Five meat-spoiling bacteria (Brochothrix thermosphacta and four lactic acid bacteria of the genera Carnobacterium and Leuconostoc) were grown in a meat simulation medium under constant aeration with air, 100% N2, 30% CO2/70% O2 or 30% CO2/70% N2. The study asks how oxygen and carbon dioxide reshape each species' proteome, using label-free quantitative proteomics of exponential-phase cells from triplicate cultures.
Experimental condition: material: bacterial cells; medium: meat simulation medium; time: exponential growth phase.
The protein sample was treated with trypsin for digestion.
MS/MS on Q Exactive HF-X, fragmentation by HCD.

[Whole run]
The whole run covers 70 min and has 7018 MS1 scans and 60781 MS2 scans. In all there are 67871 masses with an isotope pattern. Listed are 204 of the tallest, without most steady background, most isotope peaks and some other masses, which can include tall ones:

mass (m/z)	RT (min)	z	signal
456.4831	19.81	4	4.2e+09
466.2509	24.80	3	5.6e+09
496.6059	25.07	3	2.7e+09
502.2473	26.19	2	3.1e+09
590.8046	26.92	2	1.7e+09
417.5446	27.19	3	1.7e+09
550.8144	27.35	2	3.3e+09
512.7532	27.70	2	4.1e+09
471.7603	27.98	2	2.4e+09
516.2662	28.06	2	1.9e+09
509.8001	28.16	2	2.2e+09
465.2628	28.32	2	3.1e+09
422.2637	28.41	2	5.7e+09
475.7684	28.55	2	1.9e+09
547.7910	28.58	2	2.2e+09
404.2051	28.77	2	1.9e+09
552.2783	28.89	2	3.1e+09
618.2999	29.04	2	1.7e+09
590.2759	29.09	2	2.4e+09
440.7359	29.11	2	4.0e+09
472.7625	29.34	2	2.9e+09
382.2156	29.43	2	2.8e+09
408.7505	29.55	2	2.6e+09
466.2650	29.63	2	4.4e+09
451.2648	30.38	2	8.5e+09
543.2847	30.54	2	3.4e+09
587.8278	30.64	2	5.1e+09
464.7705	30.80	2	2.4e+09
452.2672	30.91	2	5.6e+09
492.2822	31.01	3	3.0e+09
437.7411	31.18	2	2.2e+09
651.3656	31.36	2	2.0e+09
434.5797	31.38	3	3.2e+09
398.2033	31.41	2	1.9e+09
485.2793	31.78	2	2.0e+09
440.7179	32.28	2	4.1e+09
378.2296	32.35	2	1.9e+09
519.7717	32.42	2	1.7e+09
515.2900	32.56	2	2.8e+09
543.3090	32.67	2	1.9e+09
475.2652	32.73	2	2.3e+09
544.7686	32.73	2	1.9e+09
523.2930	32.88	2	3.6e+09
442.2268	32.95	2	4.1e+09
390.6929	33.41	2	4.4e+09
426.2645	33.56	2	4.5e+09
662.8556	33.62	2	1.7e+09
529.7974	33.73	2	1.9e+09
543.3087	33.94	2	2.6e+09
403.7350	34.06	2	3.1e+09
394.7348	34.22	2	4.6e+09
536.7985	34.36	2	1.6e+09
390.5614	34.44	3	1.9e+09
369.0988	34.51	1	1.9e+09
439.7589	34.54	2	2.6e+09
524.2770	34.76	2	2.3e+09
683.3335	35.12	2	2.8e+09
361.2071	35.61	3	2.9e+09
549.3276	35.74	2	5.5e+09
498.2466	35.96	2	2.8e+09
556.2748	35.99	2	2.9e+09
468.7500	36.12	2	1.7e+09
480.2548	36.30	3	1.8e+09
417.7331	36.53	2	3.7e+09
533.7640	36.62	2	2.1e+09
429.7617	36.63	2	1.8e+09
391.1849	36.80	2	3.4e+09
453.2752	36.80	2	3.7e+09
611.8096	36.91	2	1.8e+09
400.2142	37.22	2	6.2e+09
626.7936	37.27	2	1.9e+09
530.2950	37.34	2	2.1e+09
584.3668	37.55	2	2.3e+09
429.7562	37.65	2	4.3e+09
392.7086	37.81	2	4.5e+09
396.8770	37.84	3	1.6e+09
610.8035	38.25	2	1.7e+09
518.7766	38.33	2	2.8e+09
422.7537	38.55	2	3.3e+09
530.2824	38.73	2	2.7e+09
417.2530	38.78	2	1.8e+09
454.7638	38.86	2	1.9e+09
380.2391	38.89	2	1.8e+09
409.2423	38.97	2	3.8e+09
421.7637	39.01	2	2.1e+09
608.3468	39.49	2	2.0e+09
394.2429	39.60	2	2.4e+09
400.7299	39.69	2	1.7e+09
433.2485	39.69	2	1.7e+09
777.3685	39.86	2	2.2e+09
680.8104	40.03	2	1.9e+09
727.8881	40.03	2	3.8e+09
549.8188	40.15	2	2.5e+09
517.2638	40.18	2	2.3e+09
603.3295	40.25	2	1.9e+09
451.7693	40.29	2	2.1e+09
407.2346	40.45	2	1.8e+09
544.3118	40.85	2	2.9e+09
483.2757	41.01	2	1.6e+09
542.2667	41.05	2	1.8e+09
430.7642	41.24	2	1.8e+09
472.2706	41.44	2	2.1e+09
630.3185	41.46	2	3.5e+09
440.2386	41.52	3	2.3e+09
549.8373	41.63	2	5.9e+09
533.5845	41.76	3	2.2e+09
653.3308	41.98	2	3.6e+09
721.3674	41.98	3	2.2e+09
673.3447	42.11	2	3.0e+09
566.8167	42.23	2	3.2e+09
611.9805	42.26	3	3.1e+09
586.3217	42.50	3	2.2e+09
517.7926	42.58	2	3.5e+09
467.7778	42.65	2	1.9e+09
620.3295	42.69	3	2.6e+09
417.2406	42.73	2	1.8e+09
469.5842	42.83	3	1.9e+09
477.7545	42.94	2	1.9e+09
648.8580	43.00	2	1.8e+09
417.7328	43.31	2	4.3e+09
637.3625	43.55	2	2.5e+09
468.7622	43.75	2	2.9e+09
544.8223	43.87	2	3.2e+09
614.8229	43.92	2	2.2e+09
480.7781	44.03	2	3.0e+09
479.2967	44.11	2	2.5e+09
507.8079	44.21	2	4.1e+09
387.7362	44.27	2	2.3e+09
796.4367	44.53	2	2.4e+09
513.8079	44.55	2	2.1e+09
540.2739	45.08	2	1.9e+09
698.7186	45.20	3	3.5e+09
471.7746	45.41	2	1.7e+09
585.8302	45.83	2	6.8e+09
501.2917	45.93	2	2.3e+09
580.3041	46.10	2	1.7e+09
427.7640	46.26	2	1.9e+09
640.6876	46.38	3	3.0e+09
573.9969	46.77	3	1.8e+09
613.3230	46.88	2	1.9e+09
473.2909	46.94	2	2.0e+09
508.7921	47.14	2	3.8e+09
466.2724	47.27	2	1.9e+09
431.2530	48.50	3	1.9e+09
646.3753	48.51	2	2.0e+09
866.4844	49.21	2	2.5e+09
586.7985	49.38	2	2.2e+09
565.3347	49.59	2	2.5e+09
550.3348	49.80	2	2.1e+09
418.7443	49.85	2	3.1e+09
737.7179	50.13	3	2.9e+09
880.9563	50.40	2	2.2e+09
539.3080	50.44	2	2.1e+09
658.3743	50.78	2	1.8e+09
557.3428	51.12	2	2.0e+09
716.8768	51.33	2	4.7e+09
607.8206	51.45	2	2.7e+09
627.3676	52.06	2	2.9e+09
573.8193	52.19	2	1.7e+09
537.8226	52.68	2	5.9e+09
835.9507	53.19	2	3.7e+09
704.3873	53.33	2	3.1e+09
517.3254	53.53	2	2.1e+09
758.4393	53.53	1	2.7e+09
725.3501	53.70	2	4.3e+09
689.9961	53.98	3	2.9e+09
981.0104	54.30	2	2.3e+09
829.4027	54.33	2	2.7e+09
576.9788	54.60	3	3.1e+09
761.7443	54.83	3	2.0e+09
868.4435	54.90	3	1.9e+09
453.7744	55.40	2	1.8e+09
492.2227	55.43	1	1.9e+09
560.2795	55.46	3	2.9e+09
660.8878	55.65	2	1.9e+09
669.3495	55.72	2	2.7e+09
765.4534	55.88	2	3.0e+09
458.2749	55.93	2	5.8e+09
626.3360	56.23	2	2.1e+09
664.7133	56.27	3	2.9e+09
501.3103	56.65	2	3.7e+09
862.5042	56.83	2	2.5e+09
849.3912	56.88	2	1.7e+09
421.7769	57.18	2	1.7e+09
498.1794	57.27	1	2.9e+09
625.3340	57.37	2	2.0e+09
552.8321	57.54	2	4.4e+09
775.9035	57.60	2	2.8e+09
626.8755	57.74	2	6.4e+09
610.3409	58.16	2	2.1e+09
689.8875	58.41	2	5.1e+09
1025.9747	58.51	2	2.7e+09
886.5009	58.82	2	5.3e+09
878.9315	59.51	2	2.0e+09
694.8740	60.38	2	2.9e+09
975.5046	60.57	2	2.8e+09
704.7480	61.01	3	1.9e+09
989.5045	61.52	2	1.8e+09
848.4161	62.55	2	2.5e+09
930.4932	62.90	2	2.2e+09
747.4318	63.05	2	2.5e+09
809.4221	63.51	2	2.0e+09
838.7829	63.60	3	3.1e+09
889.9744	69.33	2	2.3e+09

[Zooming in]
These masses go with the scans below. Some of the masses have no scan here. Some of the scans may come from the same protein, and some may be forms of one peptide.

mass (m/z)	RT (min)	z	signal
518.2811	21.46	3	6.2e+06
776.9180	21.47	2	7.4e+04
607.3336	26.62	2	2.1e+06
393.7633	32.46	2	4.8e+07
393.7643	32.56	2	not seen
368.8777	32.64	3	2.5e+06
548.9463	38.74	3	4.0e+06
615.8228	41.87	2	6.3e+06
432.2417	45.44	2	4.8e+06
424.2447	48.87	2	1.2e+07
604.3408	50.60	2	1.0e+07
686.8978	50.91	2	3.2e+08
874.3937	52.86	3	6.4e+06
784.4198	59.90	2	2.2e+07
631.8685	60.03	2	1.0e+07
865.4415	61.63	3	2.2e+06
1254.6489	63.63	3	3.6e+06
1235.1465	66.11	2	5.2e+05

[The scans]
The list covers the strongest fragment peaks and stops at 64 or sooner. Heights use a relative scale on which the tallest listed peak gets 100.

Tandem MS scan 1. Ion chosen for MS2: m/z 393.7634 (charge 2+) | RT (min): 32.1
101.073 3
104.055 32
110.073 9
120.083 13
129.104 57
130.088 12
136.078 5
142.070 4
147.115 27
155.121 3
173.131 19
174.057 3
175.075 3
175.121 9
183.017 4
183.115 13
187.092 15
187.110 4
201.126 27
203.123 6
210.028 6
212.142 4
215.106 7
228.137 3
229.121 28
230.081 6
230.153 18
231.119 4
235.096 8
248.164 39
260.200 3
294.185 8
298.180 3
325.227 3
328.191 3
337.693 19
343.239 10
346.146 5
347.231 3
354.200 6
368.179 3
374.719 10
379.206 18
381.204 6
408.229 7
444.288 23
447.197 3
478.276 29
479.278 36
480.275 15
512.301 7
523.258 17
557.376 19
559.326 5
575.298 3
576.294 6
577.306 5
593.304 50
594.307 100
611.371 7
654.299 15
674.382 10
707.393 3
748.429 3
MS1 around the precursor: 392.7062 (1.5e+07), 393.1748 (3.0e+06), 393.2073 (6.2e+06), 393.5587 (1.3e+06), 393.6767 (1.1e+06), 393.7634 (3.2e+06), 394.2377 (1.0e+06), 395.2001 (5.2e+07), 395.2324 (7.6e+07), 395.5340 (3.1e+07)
Best candidate: TKIPSLK (confidence 0.90)
Source protein: PTS system, trehalose-specific IIB component / PTS system, trehalose-specific IIC component (C122C_1553, A0ABM9V784)
Identified fragments:
ion	m/z
y1-H2O	129.104
y1-NH3	130.088
y1	147.115
b2-H2O	212.142
b2	230.153
y2	260.200
b3-H2O	325.227
b3	343.239
y3	347.231
y4	444.288
y5	557.376

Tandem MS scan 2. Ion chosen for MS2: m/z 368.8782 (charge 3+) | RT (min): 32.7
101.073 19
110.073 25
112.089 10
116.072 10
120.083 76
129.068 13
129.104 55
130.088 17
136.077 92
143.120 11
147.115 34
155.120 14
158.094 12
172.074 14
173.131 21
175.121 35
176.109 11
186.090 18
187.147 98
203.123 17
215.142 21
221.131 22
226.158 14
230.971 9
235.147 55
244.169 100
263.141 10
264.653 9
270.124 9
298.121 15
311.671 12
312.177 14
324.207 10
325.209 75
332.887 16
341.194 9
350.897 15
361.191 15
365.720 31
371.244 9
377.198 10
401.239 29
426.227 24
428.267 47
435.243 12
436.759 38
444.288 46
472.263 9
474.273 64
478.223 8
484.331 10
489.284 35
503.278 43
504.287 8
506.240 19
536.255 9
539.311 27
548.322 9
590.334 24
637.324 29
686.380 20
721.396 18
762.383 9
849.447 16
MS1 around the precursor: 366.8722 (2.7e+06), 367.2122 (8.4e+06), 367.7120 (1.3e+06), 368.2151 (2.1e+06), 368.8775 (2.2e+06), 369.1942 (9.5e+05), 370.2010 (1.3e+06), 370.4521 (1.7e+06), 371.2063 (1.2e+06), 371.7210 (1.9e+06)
Best candidate: VGNIKDYAPK (confidence 0.90)
Source protein: lipoate--protein ligase (KII88_07225, A0AB35G0B3)
Identified fragments:
ion	m/z
a2	129.104
y1-NH3	130.088
Imm-Y	136.077
y1	147.115
y2-H2O	226.158
y2	244.169
y9²⁺	503.278
y6	721.396
Probable co-eluting peptide: AGQYFINHR, 3+, precursor 369.19. Ions: b2 129.068, y1 175.121, y3 426.227, y4 539.311, y5 686.380, y6 849.447

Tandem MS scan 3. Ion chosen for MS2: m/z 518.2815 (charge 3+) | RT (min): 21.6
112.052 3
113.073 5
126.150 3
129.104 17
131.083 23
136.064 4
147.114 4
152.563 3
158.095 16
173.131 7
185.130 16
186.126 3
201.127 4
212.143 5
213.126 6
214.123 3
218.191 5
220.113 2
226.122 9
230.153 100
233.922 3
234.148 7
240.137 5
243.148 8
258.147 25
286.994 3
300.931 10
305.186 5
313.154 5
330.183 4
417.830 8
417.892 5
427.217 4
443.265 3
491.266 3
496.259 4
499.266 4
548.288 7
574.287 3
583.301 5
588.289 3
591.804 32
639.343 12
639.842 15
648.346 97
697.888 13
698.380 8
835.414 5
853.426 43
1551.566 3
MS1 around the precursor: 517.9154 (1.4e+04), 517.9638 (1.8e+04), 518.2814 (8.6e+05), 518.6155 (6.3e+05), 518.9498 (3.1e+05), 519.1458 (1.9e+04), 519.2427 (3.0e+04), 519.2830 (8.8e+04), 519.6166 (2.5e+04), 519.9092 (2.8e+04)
Best candidate: EKLSNKPEQGHASK (confidence 0.99)
Source protein: Large ribosomal subunit protein uL3 (rplC, A0A1D2JVA2, Brochothrix thermosphacta)
Identified fragments:
ion	m/z
y1-H2O	129.104
y1	147.114
int(LS-CO)	173.131
int(LS)	201.127
a2	230.153
y2	234.148
b2-H2O	240.137
int(NK)	243.148
b2	258.147
y3	305.186
int(SNK)	330.183
y8²⁺	427.217
int(KLSN)	443.265
y9²⁺	491.266
y5	499.266
y10²⁺	548.288
y11²⁺	591.804
y12-H2O²⁺	639.343
y12-H2O²⁺ M+1	639.842
y12²⁺	648.346
y8-H2O	835.414
y8	853.426

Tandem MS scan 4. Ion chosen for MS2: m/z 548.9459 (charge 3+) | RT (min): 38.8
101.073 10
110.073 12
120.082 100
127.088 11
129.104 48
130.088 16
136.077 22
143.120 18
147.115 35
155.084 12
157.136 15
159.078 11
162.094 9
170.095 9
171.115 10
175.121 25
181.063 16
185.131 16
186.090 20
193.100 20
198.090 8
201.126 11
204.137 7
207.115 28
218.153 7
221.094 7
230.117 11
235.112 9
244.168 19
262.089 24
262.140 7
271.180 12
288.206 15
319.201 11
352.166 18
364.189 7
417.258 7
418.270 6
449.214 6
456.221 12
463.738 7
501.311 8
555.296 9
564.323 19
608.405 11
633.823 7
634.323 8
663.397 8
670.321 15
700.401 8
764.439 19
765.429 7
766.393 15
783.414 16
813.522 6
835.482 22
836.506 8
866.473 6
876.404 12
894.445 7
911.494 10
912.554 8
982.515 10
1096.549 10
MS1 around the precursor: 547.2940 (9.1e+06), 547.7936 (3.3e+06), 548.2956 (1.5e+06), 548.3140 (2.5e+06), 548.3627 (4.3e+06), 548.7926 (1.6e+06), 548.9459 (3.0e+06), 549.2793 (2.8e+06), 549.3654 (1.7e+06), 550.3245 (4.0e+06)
Best candidate: FSGGSINAQIDVHDGK (confidence 0.99)
Source protein: lipoate--protein ligase (KII88_07225, A0AB35G0B3)
Identified fragments:
ion	m/z
Imm-Q	101.073
Imm-H	110.073
Imm-F	120.082
y1-H2O	129.104
y1-NH3	130.088
y1	147.115
y2	204.137
a2	207.115
b2	235.112
int(DVH)	352.166
y4	456.221
y5	555.296
y6	670.321
y7-NH3	766.393
y7	783.414
y8-NH3	894.445
y9	982.515
y10	1096.549

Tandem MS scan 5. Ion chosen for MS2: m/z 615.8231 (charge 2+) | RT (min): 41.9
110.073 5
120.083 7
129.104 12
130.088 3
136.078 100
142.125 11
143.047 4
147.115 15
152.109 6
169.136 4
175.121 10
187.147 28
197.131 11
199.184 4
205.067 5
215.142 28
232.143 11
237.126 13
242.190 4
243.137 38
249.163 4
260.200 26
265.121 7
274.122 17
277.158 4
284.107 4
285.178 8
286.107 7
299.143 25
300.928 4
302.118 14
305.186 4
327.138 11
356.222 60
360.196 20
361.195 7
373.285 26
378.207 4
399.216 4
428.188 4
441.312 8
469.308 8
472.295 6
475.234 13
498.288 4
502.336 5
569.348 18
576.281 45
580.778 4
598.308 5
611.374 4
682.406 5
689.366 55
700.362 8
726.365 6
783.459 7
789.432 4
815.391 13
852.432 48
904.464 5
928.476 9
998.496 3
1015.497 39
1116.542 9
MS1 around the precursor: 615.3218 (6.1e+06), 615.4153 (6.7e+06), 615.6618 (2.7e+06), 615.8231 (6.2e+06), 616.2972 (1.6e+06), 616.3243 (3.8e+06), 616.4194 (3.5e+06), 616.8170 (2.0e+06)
Best candidate: LTYYLTNEGR via the M+1 peak (confidence 0.99)
Source protein: lipoate--protein ligase (KII88_07225, A0AB35G0B3)
Identified fragments:
ion	m/z
Imm-Y	136.078
y1	175.121
a2	187.147
b2-H2O	197.131
b2	215.142
y2	232.143
int(TY-CO)	237.126
int(YL-CO)	249.163
int(TY)	265.121
int(YL)	277.158
int(YY-CO)	299.143
int(YY)	327.138
b3-H2O	360.196
b3	378.207
int(TYY)	428.188
y4	475.234
y5	576.281
y6	689.366
y7	852.432
b8	998.496
y8	1015.497
y9	1116.542

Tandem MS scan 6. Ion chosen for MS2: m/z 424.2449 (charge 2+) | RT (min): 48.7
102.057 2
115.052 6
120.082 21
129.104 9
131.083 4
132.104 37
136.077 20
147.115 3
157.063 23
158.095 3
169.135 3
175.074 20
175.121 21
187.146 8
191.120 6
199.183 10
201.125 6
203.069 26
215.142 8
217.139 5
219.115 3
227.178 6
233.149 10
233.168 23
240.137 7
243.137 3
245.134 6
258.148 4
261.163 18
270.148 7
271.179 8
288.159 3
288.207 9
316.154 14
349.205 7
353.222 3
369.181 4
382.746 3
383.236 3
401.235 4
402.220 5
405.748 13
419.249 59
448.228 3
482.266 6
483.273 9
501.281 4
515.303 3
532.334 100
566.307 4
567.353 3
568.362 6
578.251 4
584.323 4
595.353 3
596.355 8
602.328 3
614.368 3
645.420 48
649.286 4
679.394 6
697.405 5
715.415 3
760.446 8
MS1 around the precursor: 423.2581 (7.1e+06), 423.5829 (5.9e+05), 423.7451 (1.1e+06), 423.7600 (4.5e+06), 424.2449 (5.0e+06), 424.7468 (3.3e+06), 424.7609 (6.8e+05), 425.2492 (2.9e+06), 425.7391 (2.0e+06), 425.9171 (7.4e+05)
Best candidate: SDILMLR (confidence 0.99)
Source protein: lipoate--protein ligase (KII88_07225, A0AB35G0B3)
Identified fragments:
ion	m/z
y1-NH3	158.095
a2	175.074
y1	175.121
int(IL-CO)	199.183
b2	203.069
int(LM-CO)	217.139
int(IL)	227.178
int(LM)	245.134
y2-NH3	271.179
a3	288.159
y2	288.207
b3	316.154
y3-H2O	401.235
y3-NH3	402.220
y3	419.249
y4-NH3	515.303
y4	532.334
y5	645.420
y6	760.446

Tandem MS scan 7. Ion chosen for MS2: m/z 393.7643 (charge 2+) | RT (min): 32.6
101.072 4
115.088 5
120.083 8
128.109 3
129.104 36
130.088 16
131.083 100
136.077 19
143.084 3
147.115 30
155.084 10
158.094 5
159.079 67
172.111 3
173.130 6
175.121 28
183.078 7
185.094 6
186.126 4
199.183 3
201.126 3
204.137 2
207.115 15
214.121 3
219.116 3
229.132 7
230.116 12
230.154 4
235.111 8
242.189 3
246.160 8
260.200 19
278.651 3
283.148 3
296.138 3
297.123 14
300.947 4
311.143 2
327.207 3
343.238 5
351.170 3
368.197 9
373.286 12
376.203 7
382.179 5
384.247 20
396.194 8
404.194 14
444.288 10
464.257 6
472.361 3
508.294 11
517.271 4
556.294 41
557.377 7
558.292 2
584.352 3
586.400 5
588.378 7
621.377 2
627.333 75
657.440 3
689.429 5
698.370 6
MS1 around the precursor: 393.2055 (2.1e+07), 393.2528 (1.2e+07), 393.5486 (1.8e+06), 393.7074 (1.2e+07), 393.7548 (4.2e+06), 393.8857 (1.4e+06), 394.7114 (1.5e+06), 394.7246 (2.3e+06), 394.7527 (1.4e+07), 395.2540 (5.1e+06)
Same precursor as scan 1 and at about the same time. Recurring here: that scan's b2, b3, y1, y2, y4 and y5.
Best candidate: TKIPSLK (confidence 0.90)
Source protein: PTS system, trehalose-specific IIB component / PTS system, trehalose-specific IIC component (C122C_1553, A0ABM9V784)
Identified fragments:
ion	m/z
y1-H2O	129.104
y1-NH3	130.088
y1	147.115
b2	230.154
y2-H2O	242.189
y2	260.200
b3	343.238
y4	444.288
y5	557.377

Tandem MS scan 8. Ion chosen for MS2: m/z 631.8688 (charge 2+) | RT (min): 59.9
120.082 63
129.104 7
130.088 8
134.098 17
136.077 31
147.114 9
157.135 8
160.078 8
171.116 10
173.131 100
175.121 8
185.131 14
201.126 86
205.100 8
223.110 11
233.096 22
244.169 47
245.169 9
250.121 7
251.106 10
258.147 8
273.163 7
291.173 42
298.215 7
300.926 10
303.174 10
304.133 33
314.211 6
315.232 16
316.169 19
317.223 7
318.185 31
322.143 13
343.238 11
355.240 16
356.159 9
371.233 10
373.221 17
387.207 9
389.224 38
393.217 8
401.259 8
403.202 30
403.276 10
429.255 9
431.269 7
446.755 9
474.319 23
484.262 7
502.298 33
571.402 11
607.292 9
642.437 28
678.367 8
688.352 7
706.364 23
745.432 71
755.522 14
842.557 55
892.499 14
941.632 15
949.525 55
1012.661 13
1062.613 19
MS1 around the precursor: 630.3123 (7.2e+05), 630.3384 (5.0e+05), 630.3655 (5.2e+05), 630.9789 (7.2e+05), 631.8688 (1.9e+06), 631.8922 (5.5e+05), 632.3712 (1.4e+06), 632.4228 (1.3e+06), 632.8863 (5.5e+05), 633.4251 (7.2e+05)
Best candidate: SLIGFPSFAVPK (confidence 0.99)
Source protein: PTS system, trehalose-specific IIB component / PTS system, trehalose-specific IIC component (C122C_1553, A0ABM9V784)
Identified fragments:
ion	m/z
Imm-F	120.082
y1-H2O	129.104
y1-NH3	130.088
y1	147.114
int(IG)	171.116
a2	173.131
b2	201.126
int(GF)	205.100
y2	244.169
b3	314.211
int(IGF)	318.185
y3	343.238
b4	371.233
y7²⁺	373.221
int(PSFA)	403.202
int(LIGF)	431.269
y8²⁺	446.755
y7	745.432
y8	892.499
y9	949.525
y10	1062.613

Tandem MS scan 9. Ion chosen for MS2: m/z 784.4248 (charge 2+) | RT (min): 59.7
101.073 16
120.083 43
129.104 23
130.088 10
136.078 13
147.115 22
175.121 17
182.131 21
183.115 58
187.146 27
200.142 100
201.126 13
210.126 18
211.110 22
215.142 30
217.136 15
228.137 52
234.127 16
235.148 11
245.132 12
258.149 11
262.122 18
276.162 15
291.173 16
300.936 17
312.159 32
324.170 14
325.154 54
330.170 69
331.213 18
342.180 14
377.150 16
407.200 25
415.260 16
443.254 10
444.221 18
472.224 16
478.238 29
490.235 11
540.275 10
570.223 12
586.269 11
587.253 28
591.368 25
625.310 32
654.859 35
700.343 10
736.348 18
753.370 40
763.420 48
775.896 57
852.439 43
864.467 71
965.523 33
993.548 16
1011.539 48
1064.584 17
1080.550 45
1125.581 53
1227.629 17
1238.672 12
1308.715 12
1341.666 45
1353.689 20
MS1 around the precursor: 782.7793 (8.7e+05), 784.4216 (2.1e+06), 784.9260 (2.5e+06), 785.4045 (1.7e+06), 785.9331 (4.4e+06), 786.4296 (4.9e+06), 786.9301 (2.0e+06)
Best candidate: ITDLNFTGDFLGVR (confidence 0.90)
Source protein: lipoate--protein ligase (KII88_07225, A0AB35G0B3)
Identified fragments:
ion	m/z
Imm-F	120.083
y1	175.121
a2	187.146
b2	215.142
b3-H2O	312.159
b3	330.170
y3	331.213
a4	415.260
b4	443.254
int(DLNF)	490.235
b5-NH3	540.275
y5	591.368
y7	763.420
y8	864.467
y9	1011.539
y10	1125.581
y11	1238.672
y12	1353.689
Probable co-eluting peptide: QVNFDLVQFAMEK, 2+, precursor 784.90. Ions: y1 147.115, b2 228.137, b3 342.180, y3 407.200, y4 478.238, y5 625.310, y6 753.370, y7 852.439, y8 965.523, y9 1080.550, y10 1227.629, y11 1341.666

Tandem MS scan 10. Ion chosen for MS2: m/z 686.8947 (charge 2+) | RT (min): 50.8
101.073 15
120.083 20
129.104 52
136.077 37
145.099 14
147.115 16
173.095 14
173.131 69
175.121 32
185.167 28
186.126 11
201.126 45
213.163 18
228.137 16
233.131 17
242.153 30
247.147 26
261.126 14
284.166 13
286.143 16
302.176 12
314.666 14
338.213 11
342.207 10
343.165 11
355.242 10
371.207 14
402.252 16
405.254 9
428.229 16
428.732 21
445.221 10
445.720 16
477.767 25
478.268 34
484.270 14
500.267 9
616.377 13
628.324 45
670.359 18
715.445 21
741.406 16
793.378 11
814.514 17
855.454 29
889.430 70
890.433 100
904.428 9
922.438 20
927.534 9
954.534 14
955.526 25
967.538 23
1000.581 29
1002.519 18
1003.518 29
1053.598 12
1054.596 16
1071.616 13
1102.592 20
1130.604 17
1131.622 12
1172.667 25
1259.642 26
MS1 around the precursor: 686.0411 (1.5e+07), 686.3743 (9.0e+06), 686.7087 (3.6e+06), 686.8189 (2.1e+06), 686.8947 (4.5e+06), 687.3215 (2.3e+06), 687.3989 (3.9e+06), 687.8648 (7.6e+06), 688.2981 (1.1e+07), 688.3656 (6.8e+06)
Best candidate: TVTAGEVVADVAIK (confidence 0.99)
Source protein: PTS system, trehalose-specific IIB component / PTS system, trehalose-specific IIC component (C122C_1553, A0ABM9V784)
Identified fragments:
ion	m/z
y1-H2O	129.104
y1	147.115
a2	173.131
b2	201.126
b3-H2O	284.166
int(GEV)	286.143
b3	302.176
y6	616.377
y7	715.445
y8	814.514
y10	1000.581
y11-H2O	1053.598
y11-NH3	1054.596
y11	1071.616
y12	1172.667
Probable co-eluting peptide: RASANQINVVLPYYGYAR, 3+, precursor 685.71. Ions: y1 175.121, b5 500.267, b6 628.324, b7 741.406, b8 855.454, y7 889.430, y8 1002.519

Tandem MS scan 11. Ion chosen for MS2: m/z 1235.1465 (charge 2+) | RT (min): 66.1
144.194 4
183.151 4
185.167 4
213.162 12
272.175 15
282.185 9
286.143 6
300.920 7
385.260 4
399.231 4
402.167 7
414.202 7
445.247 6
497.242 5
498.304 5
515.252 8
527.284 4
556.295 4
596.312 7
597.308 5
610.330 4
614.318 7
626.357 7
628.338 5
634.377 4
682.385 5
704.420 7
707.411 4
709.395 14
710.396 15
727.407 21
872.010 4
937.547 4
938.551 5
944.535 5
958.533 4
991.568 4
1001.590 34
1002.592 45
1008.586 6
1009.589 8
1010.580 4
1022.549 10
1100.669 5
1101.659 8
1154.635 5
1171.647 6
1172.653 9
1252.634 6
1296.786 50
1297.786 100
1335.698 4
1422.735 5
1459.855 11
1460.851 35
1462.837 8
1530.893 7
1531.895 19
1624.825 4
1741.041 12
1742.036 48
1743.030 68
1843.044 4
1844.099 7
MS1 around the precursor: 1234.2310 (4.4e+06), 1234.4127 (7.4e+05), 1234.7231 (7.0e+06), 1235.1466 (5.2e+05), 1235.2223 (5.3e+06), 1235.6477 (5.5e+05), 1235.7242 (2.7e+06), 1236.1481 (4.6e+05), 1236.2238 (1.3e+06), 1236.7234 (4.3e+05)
Best candidate: GLAGAGFLSAMAGITEPAM(+15.99)YGINLK (confidence 0.60)
Source protein: PTS system, trehalose-specific IIB component / PTS system, trehalose-specific IIC component (C122C_1553, A0ABM9V784), if the peptide is right
Identified fragments:
ion	m/z
b7-H2O	556.295
y6	707.411
y9	1022.549
y11	1252.634
y13	1422.735
y15	1624.825
Probable co-eluting peptide: VLLGDQTPIAYPVVPTVAFTLPR, 2+, precursor 1234.22. Ions: b2 213.162, y2 272.175, y3 385.260, b6 626.357, b7 727.407, b9 937.547, y9 1001.590, b10 1008.586, b11 1171.647, y12 1296.786

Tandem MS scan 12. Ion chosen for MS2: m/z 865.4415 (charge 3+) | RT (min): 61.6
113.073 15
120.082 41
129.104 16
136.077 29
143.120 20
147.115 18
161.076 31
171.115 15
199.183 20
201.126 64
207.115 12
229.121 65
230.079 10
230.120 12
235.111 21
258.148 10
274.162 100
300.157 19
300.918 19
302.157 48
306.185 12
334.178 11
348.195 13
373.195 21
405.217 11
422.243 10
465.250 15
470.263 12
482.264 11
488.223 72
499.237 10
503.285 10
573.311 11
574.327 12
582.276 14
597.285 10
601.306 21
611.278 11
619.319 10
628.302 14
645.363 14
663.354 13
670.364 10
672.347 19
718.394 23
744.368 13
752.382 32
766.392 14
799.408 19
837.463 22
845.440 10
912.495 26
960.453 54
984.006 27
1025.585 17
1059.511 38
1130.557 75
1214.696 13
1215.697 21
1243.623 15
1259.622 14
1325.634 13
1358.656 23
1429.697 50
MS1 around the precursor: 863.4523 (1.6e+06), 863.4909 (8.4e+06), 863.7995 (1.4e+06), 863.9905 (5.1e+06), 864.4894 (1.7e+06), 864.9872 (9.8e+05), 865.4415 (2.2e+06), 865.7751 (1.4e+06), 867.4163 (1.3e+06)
Best candidate: NKDGQYFGSITNNELLETFFQK via the M+1 peak (confidence 0.85)
Source protein: lipoate--protein ligase (KII88_07225, A0AB35G0B3)
Identified fragments:
ion	m/z
b2-H2O²⁺	113.073
Imm-F	120.082
y1-H2O	129.104
Imm-Y	136.077
y1	147.115
y2-NH3	258.148
y3-NH3	405.217
y3	422.243
b11-H2O²⁺	597.285
y5	670.364
y6	799.408
y7	912.495
y8	1025.585
b12	1325.634

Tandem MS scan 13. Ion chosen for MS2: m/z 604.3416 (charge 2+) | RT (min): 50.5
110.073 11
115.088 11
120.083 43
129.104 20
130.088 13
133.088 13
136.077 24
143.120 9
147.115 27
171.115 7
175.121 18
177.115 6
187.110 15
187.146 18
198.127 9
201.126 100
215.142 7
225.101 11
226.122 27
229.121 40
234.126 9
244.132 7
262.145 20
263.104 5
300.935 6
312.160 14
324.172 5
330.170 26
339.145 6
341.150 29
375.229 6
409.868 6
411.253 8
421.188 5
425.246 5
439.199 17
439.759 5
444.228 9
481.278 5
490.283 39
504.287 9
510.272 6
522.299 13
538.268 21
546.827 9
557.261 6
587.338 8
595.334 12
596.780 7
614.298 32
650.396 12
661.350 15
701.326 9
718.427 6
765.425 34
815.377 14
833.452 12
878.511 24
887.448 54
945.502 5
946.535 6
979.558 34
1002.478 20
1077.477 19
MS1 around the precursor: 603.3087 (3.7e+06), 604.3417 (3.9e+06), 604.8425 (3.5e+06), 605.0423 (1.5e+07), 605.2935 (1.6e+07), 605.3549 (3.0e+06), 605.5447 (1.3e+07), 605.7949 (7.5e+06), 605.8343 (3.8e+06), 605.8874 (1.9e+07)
Best candidate: DLTIDKFIDK (confidence 0.99)
Source protein: lipoate--protein ligase (KII88_07225, A0AB35G0B3)
Identified fragments:
ion	m/z
Imm-F	120.083
y1-H2O	129.104
y1-NH3	130.088
y1	147.115
int(LT-CO)	187.146
a2	201.126
int(LT)	215.142
b2	229.121
y2-H2O	244.132
y2	262.145
b3-H2O	312.160
b3	330.170
y3	375.229
b4-H2O	425.246
y7²⁺	439.759
y8-H2O²⁺	481.278
y8²⁺	490.283
y4-H2O	504.287
y4	522.299
y9²⁺	546.827
precursor-H2O²⁺	595.334
y5	650.396
y6	765.425
b7	833.452
y7	878.511
b8	946.535
y8	979.558
Probable co-eluting peptide: DVSHVYNFDIPQDPESYVHR, 4+, precursor 605.04. Ions: y1 175.121, y3 411.253, b4 439.199, b5 538.268, y5 661.350, b7 815.377, y7 887.448, y8 1002.478, b9 1077.477

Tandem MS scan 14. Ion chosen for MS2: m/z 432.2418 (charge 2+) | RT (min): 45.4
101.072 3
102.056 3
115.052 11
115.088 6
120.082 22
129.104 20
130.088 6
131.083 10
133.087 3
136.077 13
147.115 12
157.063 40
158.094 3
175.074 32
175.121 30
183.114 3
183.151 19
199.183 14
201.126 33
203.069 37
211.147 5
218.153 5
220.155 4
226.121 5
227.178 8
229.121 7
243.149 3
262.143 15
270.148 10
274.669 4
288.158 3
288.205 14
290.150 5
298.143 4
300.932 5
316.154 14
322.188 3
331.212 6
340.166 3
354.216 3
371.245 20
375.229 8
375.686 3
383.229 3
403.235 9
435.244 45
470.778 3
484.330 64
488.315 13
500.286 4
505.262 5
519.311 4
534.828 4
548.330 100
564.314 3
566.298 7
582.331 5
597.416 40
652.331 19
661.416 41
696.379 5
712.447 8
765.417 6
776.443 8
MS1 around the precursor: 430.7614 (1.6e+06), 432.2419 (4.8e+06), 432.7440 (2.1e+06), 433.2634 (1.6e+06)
Compared with scan 6, this peptide measures about 15.99 Da heavier. The peaks in common include scan 6's b2, b3, y1 and y2. Shifted by that mass: scan 6's y3 to 435.244, y4 to 548.330, y5 to 661.416, y6 to 776.443.
Best candidate: SDILM(+15.99)LR (confidence 0.99)
Source protein: lipoate--protein ligase (KII88_07225, A0AB35G0B3)
Identified fragments:
ion	m/z
y1-NH3	158.094
a2	175.074
y1	175.121
b2	203.069
y4²⁺	274.669
a3	288.158
y2	288.205
b3-H2O	298.143
b3	316.154
y5²⁺	331.212
y3-CH4SO	371.245
y3	435.244
y4-CH4SO	484.330
y4	548.330
y5-CH4SO	597.416
y5	661.416
y6-CH4SO	712.447
y6	776.443

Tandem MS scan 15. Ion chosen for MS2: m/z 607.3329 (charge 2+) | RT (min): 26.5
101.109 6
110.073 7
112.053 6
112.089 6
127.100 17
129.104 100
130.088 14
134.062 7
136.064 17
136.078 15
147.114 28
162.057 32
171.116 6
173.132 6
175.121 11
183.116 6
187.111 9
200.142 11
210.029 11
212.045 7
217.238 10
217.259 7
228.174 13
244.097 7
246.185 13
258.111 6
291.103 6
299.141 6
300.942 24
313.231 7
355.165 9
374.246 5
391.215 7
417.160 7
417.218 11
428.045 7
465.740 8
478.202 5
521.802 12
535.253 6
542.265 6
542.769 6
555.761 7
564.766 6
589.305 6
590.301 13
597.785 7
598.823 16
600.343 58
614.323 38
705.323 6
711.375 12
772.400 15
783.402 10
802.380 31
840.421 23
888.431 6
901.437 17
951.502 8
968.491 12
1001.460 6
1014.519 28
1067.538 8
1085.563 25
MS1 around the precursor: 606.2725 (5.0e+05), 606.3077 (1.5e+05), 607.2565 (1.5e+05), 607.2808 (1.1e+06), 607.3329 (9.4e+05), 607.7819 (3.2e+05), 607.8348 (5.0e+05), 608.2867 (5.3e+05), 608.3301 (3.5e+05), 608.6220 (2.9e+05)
Best candidate: no peptide assigned

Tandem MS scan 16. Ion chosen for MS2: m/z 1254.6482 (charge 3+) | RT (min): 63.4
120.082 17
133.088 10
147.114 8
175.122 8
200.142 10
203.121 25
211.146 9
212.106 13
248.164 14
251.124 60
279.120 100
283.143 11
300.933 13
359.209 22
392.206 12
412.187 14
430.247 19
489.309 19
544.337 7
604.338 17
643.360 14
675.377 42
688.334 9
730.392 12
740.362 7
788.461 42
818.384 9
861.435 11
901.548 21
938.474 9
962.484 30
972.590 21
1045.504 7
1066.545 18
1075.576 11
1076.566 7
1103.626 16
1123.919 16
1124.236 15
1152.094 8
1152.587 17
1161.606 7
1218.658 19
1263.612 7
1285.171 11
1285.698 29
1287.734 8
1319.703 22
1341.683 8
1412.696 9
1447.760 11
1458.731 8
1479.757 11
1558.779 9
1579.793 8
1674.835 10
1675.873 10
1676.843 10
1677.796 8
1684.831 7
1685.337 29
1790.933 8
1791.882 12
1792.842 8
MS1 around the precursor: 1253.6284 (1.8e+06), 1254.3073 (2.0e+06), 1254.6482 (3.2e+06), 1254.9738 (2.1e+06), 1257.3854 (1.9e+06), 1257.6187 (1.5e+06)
Best candidate: no confident match

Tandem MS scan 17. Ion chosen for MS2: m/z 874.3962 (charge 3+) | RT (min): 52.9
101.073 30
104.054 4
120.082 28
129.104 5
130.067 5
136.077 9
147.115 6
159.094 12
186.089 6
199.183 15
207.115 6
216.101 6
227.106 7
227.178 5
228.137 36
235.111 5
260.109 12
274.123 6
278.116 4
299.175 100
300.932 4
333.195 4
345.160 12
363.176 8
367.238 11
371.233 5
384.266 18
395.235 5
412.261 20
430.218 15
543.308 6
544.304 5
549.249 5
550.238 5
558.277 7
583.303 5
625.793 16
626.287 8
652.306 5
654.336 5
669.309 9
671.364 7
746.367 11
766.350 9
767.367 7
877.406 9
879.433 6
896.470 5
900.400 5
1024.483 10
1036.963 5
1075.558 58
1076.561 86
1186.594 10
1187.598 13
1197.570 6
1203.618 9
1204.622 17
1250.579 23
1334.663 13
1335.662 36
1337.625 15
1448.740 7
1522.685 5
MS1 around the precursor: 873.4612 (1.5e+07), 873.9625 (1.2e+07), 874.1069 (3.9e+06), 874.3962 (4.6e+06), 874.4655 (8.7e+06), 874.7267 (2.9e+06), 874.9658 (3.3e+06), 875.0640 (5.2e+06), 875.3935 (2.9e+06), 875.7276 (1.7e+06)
Best candidate: FSQWSWNYGQSPEFMYNNHAK (confidence 0.99)
Source protein: lipoate--protein ligase (KII88_07225, A0AB35G0B3)
Identified fragments:
ion	m/z
Imm-Q	101.073
Imm-M	104.054
Imm-F	120.082
y1-H2O	129.104
Imm-Y	136.077
y1	147.115
Imm-W	159.094
a2	207.115
b2	235.111
b3-H2O	345.160
b3	363.176
b4	549.249
y5	583.303
y10²⁺	625.793
y11²⁺	669.309
y6	746.367
y7	877.406
y15²⁺	900.400
y8	1024.483
y17²⁺	1036.963
y10	1250.579
y13	1522.685

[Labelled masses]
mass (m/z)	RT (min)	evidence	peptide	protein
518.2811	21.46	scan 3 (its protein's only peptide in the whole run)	EKLSNKPEQGHASK	rplC (rests on one peptide)
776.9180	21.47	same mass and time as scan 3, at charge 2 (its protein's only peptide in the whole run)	EKLSNKPEQGHASK	rplC (rests on one peptide)
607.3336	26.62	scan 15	unlabelled	-
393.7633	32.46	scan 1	TKIPSLK	PTS system, trehalose-specific IIB component / PTS system, trehalose-specific IIC component (A0ABM9V784)
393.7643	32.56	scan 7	TKIPSLK	PTS system, trehalose-specific IIB component / PTS system, trehalose-specific IIC component (A0ABM9V784)
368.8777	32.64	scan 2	VGNIKDYAPK	lipoate--protein ligase (A0AB35G0B3)
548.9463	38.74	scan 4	FSGGSINAQIDVHDGK	lipoate--protein ligase (A0AB35G0B3)
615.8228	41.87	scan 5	LTYYLTNEGR via the M+1 peak	lipoate--protein ligase (A0AB35G0B3)
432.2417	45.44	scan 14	SDILM(+15.99)LR	lipoate--protein ligase (A0AB35G0B3)
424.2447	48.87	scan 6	SDILMLR	lipoate--protein ligase (A0AB35G0B3)
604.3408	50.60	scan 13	DLTIDKFIDK	lipoate--protein ligase (A0AB35G0B3)
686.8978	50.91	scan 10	TVTAGEVVADVAIK	PTS system, trehalose-specific IIB component / PTS system, trehalose-specific IIC component (A0ABM9V784)
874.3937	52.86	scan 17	FSQWSWNYGQSPEFMYNNHAK	lipoate--protein ligase (A0AB35G0B3)
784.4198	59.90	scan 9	ITDLNFTGDFLGVR	lipoate--protein ligase (A0AB35G0B3)
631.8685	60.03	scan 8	SLIGFPSFAVPK	PTS system, trehalose-specific IIB component / PTS system, trehalose-specific IIC component (A0ABM9V784)
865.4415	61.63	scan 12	NKDGQYFGSITNNELLETFFQK via the M+1 peak	lipoate--protein ligase (A0AB35G0B3)
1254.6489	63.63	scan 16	unlabelled	-
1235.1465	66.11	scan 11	GLAGAGFLSAMAGITEPAM(+15.99)YGINLK (uncertain)	PTS system, trehalose-specific IIB component / PTS system, trehalose-specific IIC component (A0ABM9V784), if the peptide is right

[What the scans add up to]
- Scans 1, 7, 8 and 10: 3 peptides of PTS system, trehalose-specific IIB component / PTS system, trehalose-specific IIC component (C122C_1553, A0ABM9V784). These scans cover residues 139-152, 553-559 and 616-627 of its 682 residues. Scan 11 may belong here too.
- Scans 2, 4, 5, 6, 9, 12, 13, 14 and 17: 8 peptides of lipoate--protein ligase (KII88_07225, A0AB35G0B3). These scans cover residues 181-210, 222-228, 232-282 and 308-329 of its 336 residues.